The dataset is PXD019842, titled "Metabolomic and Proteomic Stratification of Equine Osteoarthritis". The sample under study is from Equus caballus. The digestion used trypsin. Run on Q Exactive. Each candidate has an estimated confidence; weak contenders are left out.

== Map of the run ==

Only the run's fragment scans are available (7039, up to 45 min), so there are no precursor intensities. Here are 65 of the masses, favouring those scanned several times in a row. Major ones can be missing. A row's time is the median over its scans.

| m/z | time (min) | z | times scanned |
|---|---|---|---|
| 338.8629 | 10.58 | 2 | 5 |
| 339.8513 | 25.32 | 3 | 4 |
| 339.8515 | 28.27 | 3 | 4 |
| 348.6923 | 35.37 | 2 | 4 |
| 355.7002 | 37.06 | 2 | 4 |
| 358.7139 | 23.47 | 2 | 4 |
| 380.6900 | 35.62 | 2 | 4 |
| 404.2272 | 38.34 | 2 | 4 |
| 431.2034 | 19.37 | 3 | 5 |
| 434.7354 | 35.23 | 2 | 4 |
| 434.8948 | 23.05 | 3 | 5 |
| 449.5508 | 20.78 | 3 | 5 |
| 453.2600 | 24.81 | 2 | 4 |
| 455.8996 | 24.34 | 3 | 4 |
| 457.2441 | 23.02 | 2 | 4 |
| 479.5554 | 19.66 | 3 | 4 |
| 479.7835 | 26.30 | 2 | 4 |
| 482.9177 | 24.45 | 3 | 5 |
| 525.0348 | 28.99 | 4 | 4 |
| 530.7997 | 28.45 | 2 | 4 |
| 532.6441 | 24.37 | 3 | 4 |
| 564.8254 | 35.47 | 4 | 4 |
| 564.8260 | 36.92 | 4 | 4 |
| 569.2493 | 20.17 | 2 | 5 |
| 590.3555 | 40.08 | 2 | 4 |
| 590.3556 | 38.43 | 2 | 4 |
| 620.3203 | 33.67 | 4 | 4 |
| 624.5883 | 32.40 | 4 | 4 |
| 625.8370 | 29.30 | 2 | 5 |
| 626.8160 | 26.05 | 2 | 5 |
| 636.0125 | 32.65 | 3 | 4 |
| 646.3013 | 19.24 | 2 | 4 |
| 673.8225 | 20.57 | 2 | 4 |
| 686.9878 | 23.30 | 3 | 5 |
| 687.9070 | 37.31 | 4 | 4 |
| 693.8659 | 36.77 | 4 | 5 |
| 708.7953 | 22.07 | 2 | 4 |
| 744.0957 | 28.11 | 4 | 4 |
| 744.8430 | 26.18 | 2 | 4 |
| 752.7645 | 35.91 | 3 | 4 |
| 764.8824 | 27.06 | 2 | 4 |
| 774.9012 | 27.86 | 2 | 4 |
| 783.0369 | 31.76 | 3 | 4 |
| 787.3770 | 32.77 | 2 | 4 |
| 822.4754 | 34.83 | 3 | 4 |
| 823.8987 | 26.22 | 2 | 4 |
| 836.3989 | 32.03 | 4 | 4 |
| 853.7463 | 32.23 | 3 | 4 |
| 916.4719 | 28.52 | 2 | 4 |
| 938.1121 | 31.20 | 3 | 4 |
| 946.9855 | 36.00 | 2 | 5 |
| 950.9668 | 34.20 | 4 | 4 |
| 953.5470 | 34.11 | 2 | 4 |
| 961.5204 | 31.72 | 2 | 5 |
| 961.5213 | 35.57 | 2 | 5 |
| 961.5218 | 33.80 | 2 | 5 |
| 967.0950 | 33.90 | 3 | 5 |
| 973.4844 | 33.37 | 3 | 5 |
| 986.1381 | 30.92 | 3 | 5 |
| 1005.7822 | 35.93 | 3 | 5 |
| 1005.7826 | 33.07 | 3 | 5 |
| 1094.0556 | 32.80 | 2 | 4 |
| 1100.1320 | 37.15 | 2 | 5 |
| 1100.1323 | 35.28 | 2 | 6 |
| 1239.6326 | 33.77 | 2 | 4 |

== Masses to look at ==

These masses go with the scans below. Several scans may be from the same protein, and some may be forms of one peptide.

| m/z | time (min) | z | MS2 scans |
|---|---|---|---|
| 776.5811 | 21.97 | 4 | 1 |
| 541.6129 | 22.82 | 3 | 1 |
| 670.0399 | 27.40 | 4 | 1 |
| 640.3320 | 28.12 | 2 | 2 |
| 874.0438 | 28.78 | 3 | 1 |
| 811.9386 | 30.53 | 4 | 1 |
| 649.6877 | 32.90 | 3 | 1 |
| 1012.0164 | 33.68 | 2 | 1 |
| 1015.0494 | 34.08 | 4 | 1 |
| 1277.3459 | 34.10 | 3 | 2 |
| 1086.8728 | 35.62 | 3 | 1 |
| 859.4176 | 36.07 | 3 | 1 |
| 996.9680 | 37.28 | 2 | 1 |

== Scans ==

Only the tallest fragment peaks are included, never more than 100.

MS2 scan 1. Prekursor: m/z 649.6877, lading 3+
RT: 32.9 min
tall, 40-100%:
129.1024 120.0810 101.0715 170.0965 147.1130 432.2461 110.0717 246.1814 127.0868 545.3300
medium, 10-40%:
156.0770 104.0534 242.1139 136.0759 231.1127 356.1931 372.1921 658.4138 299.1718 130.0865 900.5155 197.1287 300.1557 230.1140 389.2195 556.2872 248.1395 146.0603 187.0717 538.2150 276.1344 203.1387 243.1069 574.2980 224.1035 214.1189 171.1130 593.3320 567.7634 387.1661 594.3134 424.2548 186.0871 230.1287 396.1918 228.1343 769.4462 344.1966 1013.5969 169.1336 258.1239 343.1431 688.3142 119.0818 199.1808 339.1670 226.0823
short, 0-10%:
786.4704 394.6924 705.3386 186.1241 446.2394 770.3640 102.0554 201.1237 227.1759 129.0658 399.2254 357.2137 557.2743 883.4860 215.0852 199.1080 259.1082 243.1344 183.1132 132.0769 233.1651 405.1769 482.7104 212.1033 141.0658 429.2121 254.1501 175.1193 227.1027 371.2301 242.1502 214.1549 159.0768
Peptide call: QFLGQMTQLNQLLGEVK
Posterior probability: 99%
Ion assignments:
y1-18: 129.10
F immonium: 120.08
a1: 101.07
y1: 147.11
y4: 432.25
y2: 246.18
y5: 545.33
M immonium: 104.05
QLN internal: 356.19
b3-17: 372.19
y6: 658.41
LGQ internal: 299.17
y1-17: 130.09
y8: 900.52
LGE internal: 300.16
b3: 389.22
b5-18: 556.29
a2: 248.14
b2: 276.13
b5: 574.30
y7-17: 769.45
y9: 1013.60
b2-18: 258.12
b6-17: 688.31
y7: 786.47
b6: 705.34
b4: 446.24
E immonium: 102.06
LGEV internal: 399.23
y3-18: 357.21
b5-17: 557.27
y8-17: 883.49
b2-17: 259.11
b4-17: 429.21

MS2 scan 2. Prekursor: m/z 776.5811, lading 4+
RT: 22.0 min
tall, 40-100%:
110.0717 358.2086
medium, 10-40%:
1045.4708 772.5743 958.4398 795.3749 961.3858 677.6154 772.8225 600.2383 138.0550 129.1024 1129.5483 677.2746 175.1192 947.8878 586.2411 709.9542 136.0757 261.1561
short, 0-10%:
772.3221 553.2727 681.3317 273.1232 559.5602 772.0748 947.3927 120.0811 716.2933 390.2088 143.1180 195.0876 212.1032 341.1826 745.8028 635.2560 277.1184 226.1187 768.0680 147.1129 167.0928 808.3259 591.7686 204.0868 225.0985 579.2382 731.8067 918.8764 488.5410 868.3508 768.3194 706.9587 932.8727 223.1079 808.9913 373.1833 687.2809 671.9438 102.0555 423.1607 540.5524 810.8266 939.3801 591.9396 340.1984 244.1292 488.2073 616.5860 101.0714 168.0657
Peptide call: C[+57.0215]DN[-17.0265]C[+57.0215]RRPGAEPGHEGSTGHSYNQYSQR
Posterior probability: 70%
Ion assignments:
H immonium: 110.07
y8: 1045.47
precursor-17^4 13C: 772.57
y7: 958.44
y6: 795.37
b18^2: 961.39
precursor-17^4 13C2: 772.82
b10^2: 600.24
b12^2: 677.27
y1: 175.12
Y immonium: 136.08
precursor-17^4: 772.32
y4: 553.27
y5: 681.33
b15^3: 559.56
precursor-18^4: 772.07
y3: 390.21
GH internal: 195.09
b13^2: 745.80
PGA internal: 226.12
GH-28 internal: 167.09
b22^3: 808.33
y9^2: 591.77
HS internal: 225.10
b17^2: 932.87
y3-17: 373.18
E immonium: 102.06
b6^2: 423.16
b14^3: 540.55
Q immonium: 101.07

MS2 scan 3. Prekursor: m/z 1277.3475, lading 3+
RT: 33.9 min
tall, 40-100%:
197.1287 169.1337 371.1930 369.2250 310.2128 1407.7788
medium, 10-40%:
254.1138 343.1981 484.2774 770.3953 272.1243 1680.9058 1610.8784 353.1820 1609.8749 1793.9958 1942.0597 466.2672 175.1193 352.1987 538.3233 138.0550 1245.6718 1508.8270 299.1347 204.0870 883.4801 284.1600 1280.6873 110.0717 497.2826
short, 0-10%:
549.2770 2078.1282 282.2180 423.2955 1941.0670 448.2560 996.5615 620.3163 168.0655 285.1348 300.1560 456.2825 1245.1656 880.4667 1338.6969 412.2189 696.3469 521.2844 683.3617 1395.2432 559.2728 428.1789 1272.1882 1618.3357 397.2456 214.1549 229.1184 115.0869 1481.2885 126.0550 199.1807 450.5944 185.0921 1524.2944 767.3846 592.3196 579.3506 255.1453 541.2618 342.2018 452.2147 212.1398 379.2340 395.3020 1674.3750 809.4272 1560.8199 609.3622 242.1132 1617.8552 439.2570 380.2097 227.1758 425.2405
Peptide call: SSPVIIDASTAIDAPSNLHFLATTPNSLLISWQPPR
Posterior probability: 98%
Ion assignments:
PV internal: 197.13
PV-28 internal: 169.13
b4: 371.19
y3: 369.23
PVI internal: 310.21
y12: 1407.78
b3-18: 254.11
a4: 343.20
b5: 484.28
y6: 770.40
b3: 272.12
y15: 1680.91
y14 13C: 1610.88
b4-18: 353.18
y14: 1609.87
y16: 1794.00
y17 13C: 1942.06
b5-18: 466.27
y1: 175.12
y3-17: 352.20
PVIID internal: 538.32
y22^2 13C: 1245.67
y13: 1508.83
PSN internal: 299.13
y7: 883.48
SPV internal: 284.16
y23^2: 1280.69
H immonium: 110.07
y4: 497.28
PSNLH internal: 549.28
y18: 2078.13
PVII internal: 423.30
y17: 1941.07
y8: 996.56
HF internal: 285.13
IDA internal: 300.16
a5: 456.28
y22^2: 1245.17
PSNL internal: 412.22
PSNLHF internal: 696.35
y5: 683.36
y23-17^2: 1272.19
SPVI internal: 397.25
ID internal: 229.12
II-28 internal: 199.18
SP internal: 185.09
y28^2: 1524.29
b6-18: 579.35
y2-17: 255.15
IID internal: 342.20
PVIIDA internal: 609.36
II internal: 227.18

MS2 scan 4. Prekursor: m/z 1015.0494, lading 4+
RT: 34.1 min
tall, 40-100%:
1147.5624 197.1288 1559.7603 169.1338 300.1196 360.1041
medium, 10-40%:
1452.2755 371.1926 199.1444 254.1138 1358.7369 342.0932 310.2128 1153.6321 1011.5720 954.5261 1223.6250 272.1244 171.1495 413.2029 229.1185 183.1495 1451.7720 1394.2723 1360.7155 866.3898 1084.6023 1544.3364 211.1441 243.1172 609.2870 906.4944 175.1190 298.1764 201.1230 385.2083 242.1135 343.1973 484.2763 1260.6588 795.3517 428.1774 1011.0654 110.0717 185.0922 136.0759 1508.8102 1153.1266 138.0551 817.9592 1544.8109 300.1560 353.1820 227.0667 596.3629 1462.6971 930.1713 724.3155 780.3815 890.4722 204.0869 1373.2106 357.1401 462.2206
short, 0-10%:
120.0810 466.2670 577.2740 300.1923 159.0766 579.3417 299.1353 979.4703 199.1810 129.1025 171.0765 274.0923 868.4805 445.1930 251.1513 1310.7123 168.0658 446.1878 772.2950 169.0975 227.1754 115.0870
Relative to scan 3, the neutral mass is about 227.15 Da heavier. Shared peaks include scan 3's b3, b4, b5 and y1. Moved by the same mass, divided by the ion's charge: scan 3's y3 to 596.36 (y5 here), y22^2 to 1358.74 (y24^2 here).
Peptide call: SSPVIIDASTAIDAPSNLHFLATTPNSLLISWQPPRAR
Posterior probability: 90%
Ion assignments:
y26^2 13C: 1452.28
b4: 371.19
b3-18: 254.11
y24^2: 1358.74
PVI internal: 310.21
y20^2 13C: 1153.63
y18^2 13C: 1011.57
y17^2: 954.53
b3: 272.12
y26^2: 1451.77
y19^2: 1084.60
y1: 175.12
a4: 343.20
b5: 484.28
b25^2: 1260.66
y18^2: 1011.07
H immonium: 110.07
y20^2: 1153.13
y14^2: 817.96
IDA internal: 300.16
b4-18: 353.18
y5: 596.36
F immonium: 120.08
b5-18: 466.27
PSN internal: 299.14
y15^2: 868.48

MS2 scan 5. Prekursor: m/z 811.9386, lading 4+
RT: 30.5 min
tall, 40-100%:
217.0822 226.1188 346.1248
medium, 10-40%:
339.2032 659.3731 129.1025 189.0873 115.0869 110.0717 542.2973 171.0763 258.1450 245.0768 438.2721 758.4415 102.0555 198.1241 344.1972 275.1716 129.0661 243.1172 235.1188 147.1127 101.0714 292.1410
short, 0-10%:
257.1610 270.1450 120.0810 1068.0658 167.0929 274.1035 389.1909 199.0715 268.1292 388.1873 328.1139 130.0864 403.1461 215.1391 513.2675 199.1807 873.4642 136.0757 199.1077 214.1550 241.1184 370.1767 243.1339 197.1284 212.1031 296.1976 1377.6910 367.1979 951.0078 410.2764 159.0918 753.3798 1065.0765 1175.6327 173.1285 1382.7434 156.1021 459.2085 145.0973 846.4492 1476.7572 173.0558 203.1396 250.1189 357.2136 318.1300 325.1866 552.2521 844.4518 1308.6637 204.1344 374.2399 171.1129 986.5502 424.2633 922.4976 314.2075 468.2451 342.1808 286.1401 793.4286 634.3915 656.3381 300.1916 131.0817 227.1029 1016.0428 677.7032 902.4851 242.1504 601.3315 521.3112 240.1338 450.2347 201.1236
Peptide call: TDELPQLVTLPHPNLH[+57.0215]GPEILDVPSTVQK
Posterior probability: 50%
Competing matches: TDELPQLVTLPHPNLHGPE[+57.0215]ILDVPSTVQK - 10%; TDELPQLVTLPH[+57.0215]PNLHGPEILDVPSTVQK - 10%
Ion assignments, taking the likeliest candidate:
b2: 217.08
b3: 346.12
LPQ internal: 339.20
y6: 659.37
y1-18: 129.10
a2: 189.09
H immonium: 110.07
y2-17: 258.15
PQLV internal: 438.27
y7: 758.44
E immonium: 102.06
y2: 275.17
y1: 147.11
Q immonium: 101.07
y2-18: 257.16
y19^2: 1068.07
b2-18: 199.07
PST-18 internal: 268.13
b3-18: 328.11
y1-17: 130.09
PSTVQ internal: 513.27
y8: 873.46
LVT-18 internal: 296.20
y17^2: 951.01
PHPNLH[+57.0215] internal: 753.38
y13: 1382.74
b4: 459.21
y3-17: 357.21
a3: 318.13
PNL internal: 325.19
y3: 374.24
y9: 986.55
LVT internal: 314.21
ELPQ internal: 468.25
PST internal: 286.14
y16^2: 902.49

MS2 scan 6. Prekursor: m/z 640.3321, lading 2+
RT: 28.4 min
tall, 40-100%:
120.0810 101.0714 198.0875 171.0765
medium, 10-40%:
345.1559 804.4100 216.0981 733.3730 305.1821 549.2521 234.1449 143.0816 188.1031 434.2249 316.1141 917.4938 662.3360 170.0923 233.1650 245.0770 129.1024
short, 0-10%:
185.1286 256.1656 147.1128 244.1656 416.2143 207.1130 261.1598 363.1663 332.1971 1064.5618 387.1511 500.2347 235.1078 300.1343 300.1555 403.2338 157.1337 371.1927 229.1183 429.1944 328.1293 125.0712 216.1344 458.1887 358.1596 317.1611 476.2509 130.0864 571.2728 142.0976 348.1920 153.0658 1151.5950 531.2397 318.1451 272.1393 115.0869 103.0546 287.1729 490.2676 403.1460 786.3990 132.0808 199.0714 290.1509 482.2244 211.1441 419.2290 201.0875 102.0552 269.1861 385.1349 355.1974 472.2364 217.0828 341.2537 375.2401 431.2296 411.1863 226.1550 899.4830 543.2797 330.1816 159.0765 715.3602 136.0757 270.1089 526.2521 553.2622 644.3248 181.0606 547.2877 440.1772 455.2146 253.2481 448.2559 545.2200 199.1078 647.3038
Peptide call: HSRPGPTANGASK
Posterior probability: 70%
Ion assignments:
b8: 804.41
b7: 733.37
y3: 305.18
y2: 234.14
y1-18: 129.10
y1: 147.11
y2-18: 216.13
y5: 476.25
y1-17: 130.09
y3-18: 287.17
b8-18: 786.40
b7-18: 715.36
y6: 547.29

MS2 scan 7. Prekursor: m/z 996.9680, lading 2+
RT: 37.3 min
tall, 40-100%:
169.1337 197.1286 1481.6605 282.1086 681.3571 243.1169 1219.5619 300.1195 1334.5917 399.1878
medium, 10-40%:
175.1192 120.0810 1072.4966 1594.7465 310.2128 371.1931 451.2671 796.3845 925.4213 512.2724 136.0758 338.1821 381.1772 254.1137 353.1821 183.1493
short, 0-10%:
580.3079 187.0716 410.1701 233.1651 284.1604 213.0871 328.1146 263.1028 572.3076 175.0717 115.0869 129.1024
Peptide call: DSPVLFDFFEDTELYR
Posterior probability: 99%
Ion assignments:
PV-28 internal: 169.13
PV internal: 197.13
y11: 1481.66
b3-18: 282.11
y5: 681.36
y9: 1219.56
b3: 300.12
y10: 1334.59
b4: 399.19
y1: 175.12
F immonium: 120.08
y8: 1072.50
y12: 1594.75
PVL internal: 310.21
a4: 371.19
y3: 451.27
y6: 796.38
y7: 925.42
b5: 512.27
Y immonium: 136.08
y2: 338.18
b4-18: 381.18
y4: 580.31
FDF internal: 410.17
SPV internal: 284.16
FD internal: 263.10
PVLFD internal: 572.31
a2: 175.07

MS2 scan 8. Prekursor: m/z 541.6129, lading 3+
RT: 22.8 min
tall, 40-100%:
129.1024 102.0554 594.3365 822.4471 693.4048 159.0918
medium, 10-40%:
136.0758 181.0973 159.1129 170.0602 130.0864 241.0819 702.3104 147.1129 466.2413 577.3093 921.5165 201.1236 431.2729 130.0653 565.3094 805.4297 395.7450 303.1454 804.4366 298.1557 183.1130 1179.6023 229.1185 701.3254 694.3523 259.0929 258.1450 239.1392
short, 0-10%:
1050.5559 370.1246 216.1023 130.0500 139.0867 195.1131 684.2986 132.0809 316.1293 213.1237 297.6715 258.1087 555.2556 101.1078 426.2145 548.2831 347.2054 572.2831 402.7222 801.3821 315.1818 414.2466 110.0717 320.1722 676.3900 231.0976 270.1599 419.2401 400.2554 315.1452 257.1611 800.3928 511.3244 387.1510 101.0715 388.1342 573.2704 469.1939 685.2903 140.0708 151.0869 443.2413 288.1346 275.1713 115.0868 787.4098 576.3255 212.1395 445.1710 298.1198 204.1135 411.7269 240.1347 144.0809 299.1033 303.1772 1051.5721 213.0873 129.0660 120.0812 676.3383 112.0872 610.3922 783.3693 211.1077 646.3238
Peptide call: KWQ[+0.9840]EEVEVYRQK
Posterior probability: 70%
Competing matches: KWQEEVEVYRQK as its M+1 isotope - 25%
Ion assignments, taking the likeliest candidate:
y1-18: 129.10
E immonium: 102.06
y4: 594.34
y6: 822.45
y5: 693.40
W immonium: 159.09
Y immonium: 136.08
y1-17: 130.09
Q[+0.9840]E-18 internal: 241.08
b5: 702.31
y1: 147.11
y4-17: 577.31
y7: 921.52
EV-28 internal: 201.12
y3: 431.27
y6-18: 804.44
b2-17: 298.16
y9: 1179.60
EV internal: 229.12
Q[+0.9840]E internal: 259.09
y2-17: 258.15
y8: 1050.56
Q[+0.9840]EE-18 internal: 370.12
b5-18: 684.30
WQ[+0.9840] internal: 316.13
y4^2: 297.67
b4-18: 555.26
a1: 101.11
b3-18: 426.21
EVYR internal: 548.28
y5^2: 347.21
y6-18^2: 402.72
b6: 801.38
b2: 315.18
y3-17: 414.25
YR internal: 320.17
Q[+0.9840]E-28 internal: 231.10
VYR internal: 419.24
y2-18: 257.16
Q immonium: 101.07
Q[+0.9840]EE internal: 388.13
b4: 573.27
b5-17: 685.29
WQ[+0.9840]-28 internal: 288.13
y2: 275.17
y4-18: 576.33
WQ[+0.9840]E internal: 445.17
y6^2: 411.73
R-17 immonium: 112.09
b6-18: 783.37
EV-18 internal: 211.11

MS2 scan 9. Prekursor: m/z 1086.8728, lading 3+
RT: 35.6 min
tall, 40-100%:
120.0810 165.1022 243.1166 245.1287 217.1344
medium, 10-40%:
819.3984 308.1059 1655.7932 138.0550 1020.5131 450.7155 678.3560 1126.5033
Peptide call: FC[+57.0215]PDDIIHQPPVALPFVEYNEVIENFR
Posterior probability: 60%
Ion assignments:
F immonium: 120.08
PF internal: 245.13
PF-28 internal: 217.13
y13-18^2: 819.40
b2: 308.11
y13: 1655.79
y8: 1020.51
y5: 678.36
b9: 1126.50

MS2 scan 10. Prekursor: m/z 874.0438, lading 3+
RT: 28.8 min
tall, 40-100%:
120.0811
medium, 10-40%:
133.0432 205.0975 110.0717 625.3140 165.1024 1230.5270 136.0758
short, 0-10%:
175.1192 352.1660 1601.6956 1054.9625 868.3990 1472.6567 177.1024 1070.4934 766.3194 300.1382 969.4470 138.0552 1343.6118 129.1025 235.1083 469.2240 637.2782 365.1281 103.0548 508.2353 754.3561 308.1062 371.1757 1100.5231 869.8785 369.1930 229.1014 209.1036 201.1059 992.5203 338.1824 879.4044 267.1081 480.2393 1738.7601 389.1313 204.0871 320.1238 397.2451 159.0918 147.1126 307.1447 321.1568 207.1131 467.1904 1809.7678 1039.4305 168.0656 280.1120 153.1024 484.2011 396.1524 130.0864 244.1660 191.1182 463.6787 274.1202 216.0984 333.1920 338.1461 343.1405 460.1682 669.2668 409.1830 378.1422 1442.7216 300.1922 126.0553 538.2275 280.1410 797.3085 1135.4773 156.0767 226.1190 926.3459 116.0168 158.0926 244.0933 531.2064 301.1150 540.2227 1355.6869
Peptide call: FGFC[+57.0215]PMAAHEEIC[+57.0215]TTNEGVMYR
Posterior probability: 99%
Ion assignments:
F immonium: 120.08
C(cam) immonium: 133.04
b2: 205.10
H immonium: 110.07
y5: 625.31
y10: 1230.53
Y immonium: 136.08
y1: 175.12
b3: 352.17
y13: 1601.70
y18^2: 1054.96
y7: 868.40
y12: 1472.66
a2: 177.10
y9: 1070.49
PMA internal: 300.14
y8: 969.45
y11: 1343.61
y3: 469.22
PMAAHE internal: 637.28
GFC[+57.0215] internal: 365.13
PMAAH internal: 508.24
y6: 754.36
FC[+57.0215] internal: 308.11
PMAA internal: 371.18
y14^2: 869.88
PM internal: 229.10
AH internal: 209.10
PM-28 internal: 201.11
y2: 338.18
HE internal: 267.11
y14: 1738.76
C[+57.0215]PM internal: 389.13
y2-17: 321.16
AHEE internal: 467.19
FC[+57.0215]-28 internal: 280.11
HEE internal: 396.15
IC[+57.0215] internal: 274.12
TN internal: 216.10
AHE internal: 338.15
C[+57.0215]PMA internal: 460.17
AAHE internal: 409.18
HEE-18 internal: 378.14
AAH internal: 280.14
y1-17: 158.09
NE internal: 244.09
NEG internal: 301.12

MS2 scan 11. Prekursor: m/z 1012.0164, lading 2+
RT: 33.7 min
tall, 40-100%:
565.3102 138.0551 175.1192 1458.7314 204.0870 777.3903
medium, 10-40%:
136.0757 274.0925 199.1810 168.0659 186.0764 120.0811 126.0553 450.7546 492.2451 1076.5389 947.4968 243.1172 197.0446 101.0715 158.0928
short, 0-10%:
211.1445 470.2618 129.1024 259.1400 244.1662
Peptide call: LIQDVWGIEGPIDAAFTR plus a sodium ion in place of a proton (+21.982 Da), site not determined
Posterior probability: 40%
Ion assignments:
y5: 565.31
y1: 175.12
b13: 1458.73
b6: 777.39
a2: 199.18
F immonium: 120.08
b4: 492.25
b9: 1076.54
b8: 947.50
Q immonium: 101.07
y1-17: 158.09
PI internal: 211.14
y2-17: 259.14

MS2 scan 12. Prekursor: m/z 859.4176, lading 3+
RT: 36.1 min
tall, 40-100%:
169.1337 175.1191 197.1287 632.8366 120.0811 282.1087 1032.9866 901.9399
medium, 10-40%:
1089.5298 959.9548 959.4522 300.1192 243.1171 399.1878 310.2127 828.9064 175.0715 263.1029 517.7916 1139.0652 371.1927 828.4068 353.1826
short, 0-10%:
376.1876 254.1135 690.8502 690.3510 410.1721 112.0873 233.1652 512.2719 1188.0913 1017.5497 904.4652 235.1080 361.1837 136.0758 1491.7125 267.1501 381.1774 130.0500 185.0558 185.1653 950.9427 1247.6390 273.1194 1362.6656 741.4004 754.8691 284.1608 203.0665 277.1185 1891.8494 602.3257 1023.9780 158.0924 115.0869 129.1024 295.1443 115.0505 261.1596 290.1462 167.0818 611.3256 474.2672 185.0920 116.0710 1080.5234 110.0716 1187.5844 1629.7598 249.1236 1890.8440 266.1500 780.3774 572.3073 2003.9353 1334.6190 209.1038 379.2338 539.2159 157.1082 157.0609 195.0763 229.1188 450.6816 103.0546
Against scan 7, the neutral mass is about 583.31 Da heavier. Shared peaks include scan 7's b3, b4, b5 and y1.
Peptide call: DSPVLFDFFEDTELYRQLADR
Posterior probability: 99%
Ion assignments:
PV-28 internal: 169.13
y1: 175.12
PV internal: 197.13
y10^2: 632.84
F immonium: 120.08
b3-18: 282.11
y16^2: 1032.99
y14^2: 901.94
y17^2: 1089.53
y15^2 13C: 959.95
y15^2: 959.45
b3: 300.12
b4: 399.19
PVL internal: 310.21
y13^2 13C: 828.91
a2: 175.07
FD internal: 263.10
y8^2: 517.79
y18^2: 1139.07
a4: 371.19
y13^2: 828.41
LFD internal: 376.19
y11^2 13C: 690.85
y11^2: 690.35
FDF internal: 410.17
R-17 immonium: 112.09
LF-28 internal: 233.17
b5: 512.27
y19^2 13C: 1188.09
y8-17: 1017.55
y7-17: 904.47
FD-28 internal: 235.11
y3: 361.18
Y immonium: 136.08
y12-17: 1491.71
FF-28 internal: 267.15
b4-18: 381.18
b2-18: 185.06
y15-17^2: 950.94
y10-17: 1247.64
y2-17: 273.12
y11-17: 1362.67
y6-17: 741.40
y12^2: 754.87
SPV internal: 284.16
b2: 203.07
FE internal: 277.12
y5: 602.33
y16-18^2: 1023.98
y1-17: 158.09
FF internal: 295.14
LF internal: 261.16
y2: 290.15
SP-18 internal: 167.08
y4: 474.27
SP internal: 185.09
y17-18^2: 1080.52
y19^2: 1187.58
FE-28 internal: 249.12
SPV-18 internal: 266.15
PVLFD internal: 572.31
DFFE internal: 539.22
y1-18: 157.11

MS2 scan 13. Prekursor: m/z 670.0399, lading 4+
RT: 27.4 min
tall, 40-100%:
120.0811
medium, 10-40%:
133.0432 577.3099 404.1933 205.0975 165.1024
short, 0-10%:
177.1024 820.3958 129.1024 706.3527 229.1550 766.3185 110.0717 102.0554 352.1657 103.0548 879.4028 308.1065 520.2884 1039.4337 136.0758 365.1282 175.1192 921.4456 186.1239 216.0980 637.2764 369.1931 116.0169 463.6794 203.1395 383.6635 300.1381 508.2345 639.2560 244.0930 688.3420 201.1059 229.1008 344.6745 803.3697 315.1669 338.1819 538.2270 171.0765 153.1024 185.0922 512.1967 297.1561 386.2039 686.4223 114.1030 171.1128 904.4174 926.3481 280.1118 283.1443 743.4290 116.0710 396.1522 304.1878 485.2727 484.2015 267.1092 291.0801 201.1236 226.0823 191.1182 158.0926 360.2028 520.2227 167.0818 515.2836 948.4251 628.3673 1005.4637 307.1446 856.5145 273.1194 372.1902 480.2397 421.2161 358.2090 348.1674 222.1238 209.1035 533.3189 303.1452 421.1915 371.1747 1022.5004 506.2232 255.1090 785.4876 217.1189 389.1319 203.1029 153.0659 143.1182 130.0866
Peptide call: not identified

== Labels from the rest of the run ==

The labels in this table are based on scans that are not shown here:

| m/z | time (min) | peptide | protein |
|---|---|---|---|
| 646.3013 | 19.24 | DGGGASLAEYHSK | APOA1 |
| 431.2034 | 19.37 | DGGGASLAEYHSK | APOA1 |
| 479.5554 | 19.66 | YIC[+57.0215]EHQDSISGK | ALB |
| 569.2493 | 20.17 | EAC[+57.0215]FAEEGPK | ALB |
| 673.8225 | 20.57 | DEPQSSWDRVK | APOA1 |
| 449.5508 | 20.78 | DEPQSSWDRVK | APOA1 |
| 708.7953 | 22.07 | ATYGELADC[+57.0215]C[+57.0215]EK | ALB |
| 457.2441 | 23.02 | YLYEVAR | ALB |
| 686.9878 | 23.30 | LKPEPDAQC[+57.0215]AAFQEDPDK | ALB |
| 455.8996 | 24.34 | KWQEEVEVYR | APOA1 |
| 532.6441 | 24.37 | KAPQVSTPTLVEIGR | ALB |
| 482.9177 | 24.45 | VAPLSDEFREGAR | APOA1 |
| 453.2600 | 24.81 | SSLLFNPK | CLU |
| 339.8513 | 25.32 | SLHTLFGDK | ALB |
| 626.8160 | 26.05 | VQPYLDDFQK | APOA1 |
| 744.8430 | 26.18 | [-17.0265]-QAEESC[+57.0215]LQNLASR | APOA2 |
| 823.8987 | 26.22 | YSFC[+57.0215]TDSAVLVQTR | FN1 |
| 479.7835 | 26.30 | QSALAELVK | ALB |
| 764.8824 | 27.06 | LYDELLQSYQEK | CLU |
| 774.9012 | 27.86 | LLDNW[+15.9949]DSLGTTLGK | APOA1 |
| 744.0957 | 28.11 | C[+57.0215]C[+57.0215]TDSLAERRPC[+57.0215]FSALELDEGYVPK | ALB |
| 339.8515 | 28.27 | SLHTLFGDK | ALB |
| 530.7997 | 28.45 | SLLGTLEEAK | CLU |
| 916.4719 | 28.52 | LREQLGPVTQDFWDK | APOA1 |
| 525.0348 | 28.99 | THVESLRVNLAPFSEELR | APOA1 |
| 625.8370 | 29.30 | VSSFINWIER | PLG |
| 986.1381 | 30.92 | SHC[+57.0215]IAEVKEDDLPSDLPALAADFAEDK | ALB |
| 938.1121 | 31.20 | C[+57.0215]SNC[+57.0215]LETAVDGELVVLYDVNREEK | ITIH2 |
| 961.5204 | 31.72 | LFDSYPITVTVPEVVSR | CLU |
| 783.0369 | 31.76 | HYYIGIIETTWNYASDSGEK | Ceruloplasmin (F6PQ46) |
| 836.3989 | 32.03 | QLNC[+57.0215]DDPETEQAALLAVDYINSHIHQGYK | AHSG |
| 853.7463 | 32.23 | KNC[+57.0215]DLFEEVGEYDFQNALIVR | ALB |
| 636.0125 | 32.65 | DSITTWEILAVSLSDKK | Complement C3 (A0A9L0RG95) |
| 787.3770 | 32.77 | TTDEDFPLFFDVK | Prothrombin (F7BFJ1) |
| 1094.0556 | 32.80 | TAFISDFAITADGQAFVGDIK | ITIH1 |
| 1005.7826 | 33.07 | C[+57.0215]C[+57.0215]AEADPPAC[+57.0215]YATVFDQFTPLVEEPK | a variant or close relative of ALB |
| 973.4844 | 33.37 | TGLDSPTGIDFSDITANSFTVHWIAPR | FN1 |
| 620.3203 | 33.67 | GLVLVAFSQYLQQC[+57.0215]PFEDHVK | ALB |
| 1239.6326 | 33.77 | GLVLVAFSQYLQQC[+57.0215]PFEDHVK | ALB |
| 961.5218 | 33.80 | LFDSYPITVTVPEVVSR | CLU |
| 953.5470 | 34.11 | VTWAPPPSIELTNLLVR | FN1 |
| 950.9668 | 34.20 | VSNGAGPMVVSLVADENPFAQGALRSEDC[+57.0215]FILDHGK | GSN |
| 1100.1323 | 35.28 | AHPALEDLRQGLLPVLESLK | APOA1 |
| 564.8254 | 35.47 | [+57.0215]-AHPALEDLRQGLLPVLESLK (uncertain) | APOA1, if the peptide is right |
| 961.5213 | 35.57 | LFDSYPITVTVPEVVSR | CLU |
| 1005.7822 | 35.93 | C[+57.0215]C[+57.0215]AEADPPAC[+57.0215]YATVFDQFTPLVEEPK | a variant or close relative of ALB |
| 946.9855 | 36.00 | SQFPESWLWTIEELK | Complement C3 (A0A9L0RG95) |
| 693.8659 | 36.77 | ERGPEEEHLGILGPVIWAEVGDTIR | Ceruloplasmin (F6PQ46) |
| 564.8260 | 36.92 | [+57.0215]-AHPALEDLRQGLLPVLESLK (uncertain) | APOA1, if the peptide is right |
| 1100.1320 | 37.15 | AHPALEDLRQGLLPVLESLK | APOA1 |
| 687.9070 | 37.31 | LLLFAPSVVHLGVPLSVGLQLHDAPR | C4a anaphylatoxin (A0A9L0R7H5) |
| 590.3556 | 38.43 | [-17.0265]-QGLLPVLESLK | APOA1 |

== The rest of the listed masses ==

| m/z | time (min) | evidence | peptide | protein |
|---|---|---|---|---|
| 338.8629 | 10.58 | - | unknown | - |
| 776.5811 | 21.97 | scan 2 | C[+57.0215]DN[-17.0265]C[+57.0215]RRPGAEPGHEGSTGHSYNQYSQR (uncertain) | FN1, if the peptide is right |
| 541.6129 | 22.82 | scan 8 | KWQ[+0.9840]EEVEVYRQK (uncertain) | APOA1 |
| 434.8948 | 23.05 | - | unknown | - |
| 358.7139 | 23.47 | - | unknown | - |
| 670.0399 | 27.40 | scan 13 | unknown | - |
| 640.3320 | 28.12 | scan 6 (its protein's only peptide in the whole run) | HSRPGPTANGASK (uncertain) | TRPS1, if the peptide is right (rests on one peptide) |
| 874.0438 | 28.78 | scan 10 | FGFC[+57.0215]PMAAHEEIC[+57.0215]TTNEGVMYR | FN1 |
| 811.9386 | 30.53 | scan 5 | TDELPQLVTLPHPNLH[+57.0215]GPEILDVPSTVQK (only a guess) | FN1, if the peptide is right |
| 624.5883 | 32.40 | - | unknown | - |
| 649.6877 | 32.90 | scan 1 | QFLGQMTQLNQLLGEVK | THBS4 |
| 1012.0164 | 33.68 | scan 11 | LIQDVWGIEGPIDAAFTR with a sodium ion in place of a proton (+21.982 Da); the site is not settled (only a guess) | VTN, if the peptide is right |
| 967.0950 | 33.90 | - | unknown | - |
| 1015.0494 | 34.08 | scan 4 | SSPVIIDASTAIDAPSNLHFLATTPNSLLISWQPPRAR | FN1 |
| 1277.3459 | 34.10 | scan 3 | SSPVIIDASTAIDAPSNLHFLATTPNSLLISWQPPR | FN1 |
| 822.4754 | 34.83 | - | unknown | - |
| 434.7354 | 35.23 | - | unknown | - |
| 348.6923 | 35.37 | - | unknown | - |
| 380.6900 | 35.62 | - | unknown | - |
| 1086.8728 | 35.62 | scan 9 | FC[+57.0215]PDDIIHQPPVALPFVEYNEVIENFR (uncertain) | A2M, if the peptide is right |
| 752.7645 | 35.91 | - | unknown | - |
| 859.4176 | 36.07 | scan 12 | DSPVLFDFFEDTELYRQLADR | hrg |
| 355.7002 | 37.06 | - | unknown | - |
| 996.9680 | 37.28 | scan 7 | DSPVLFDFFEDTELYR | hrg |
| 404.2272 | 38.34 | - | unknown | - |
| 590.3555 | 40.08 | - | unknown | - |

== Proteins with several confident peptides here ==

- Scans 3, 4 and 10: 3 peptides of Fibronectin (FN1, Q28377). These scans cover residues 458-479 and 1983-2020 of its 2477 residues. Scans 2 and 5 may belong here too.
- Scans 7 and 12: 2 peptides of Histidine-rich glycoprotein (hrg, A0A915VF08). These scans cover residues 143-163 of its 509 residues.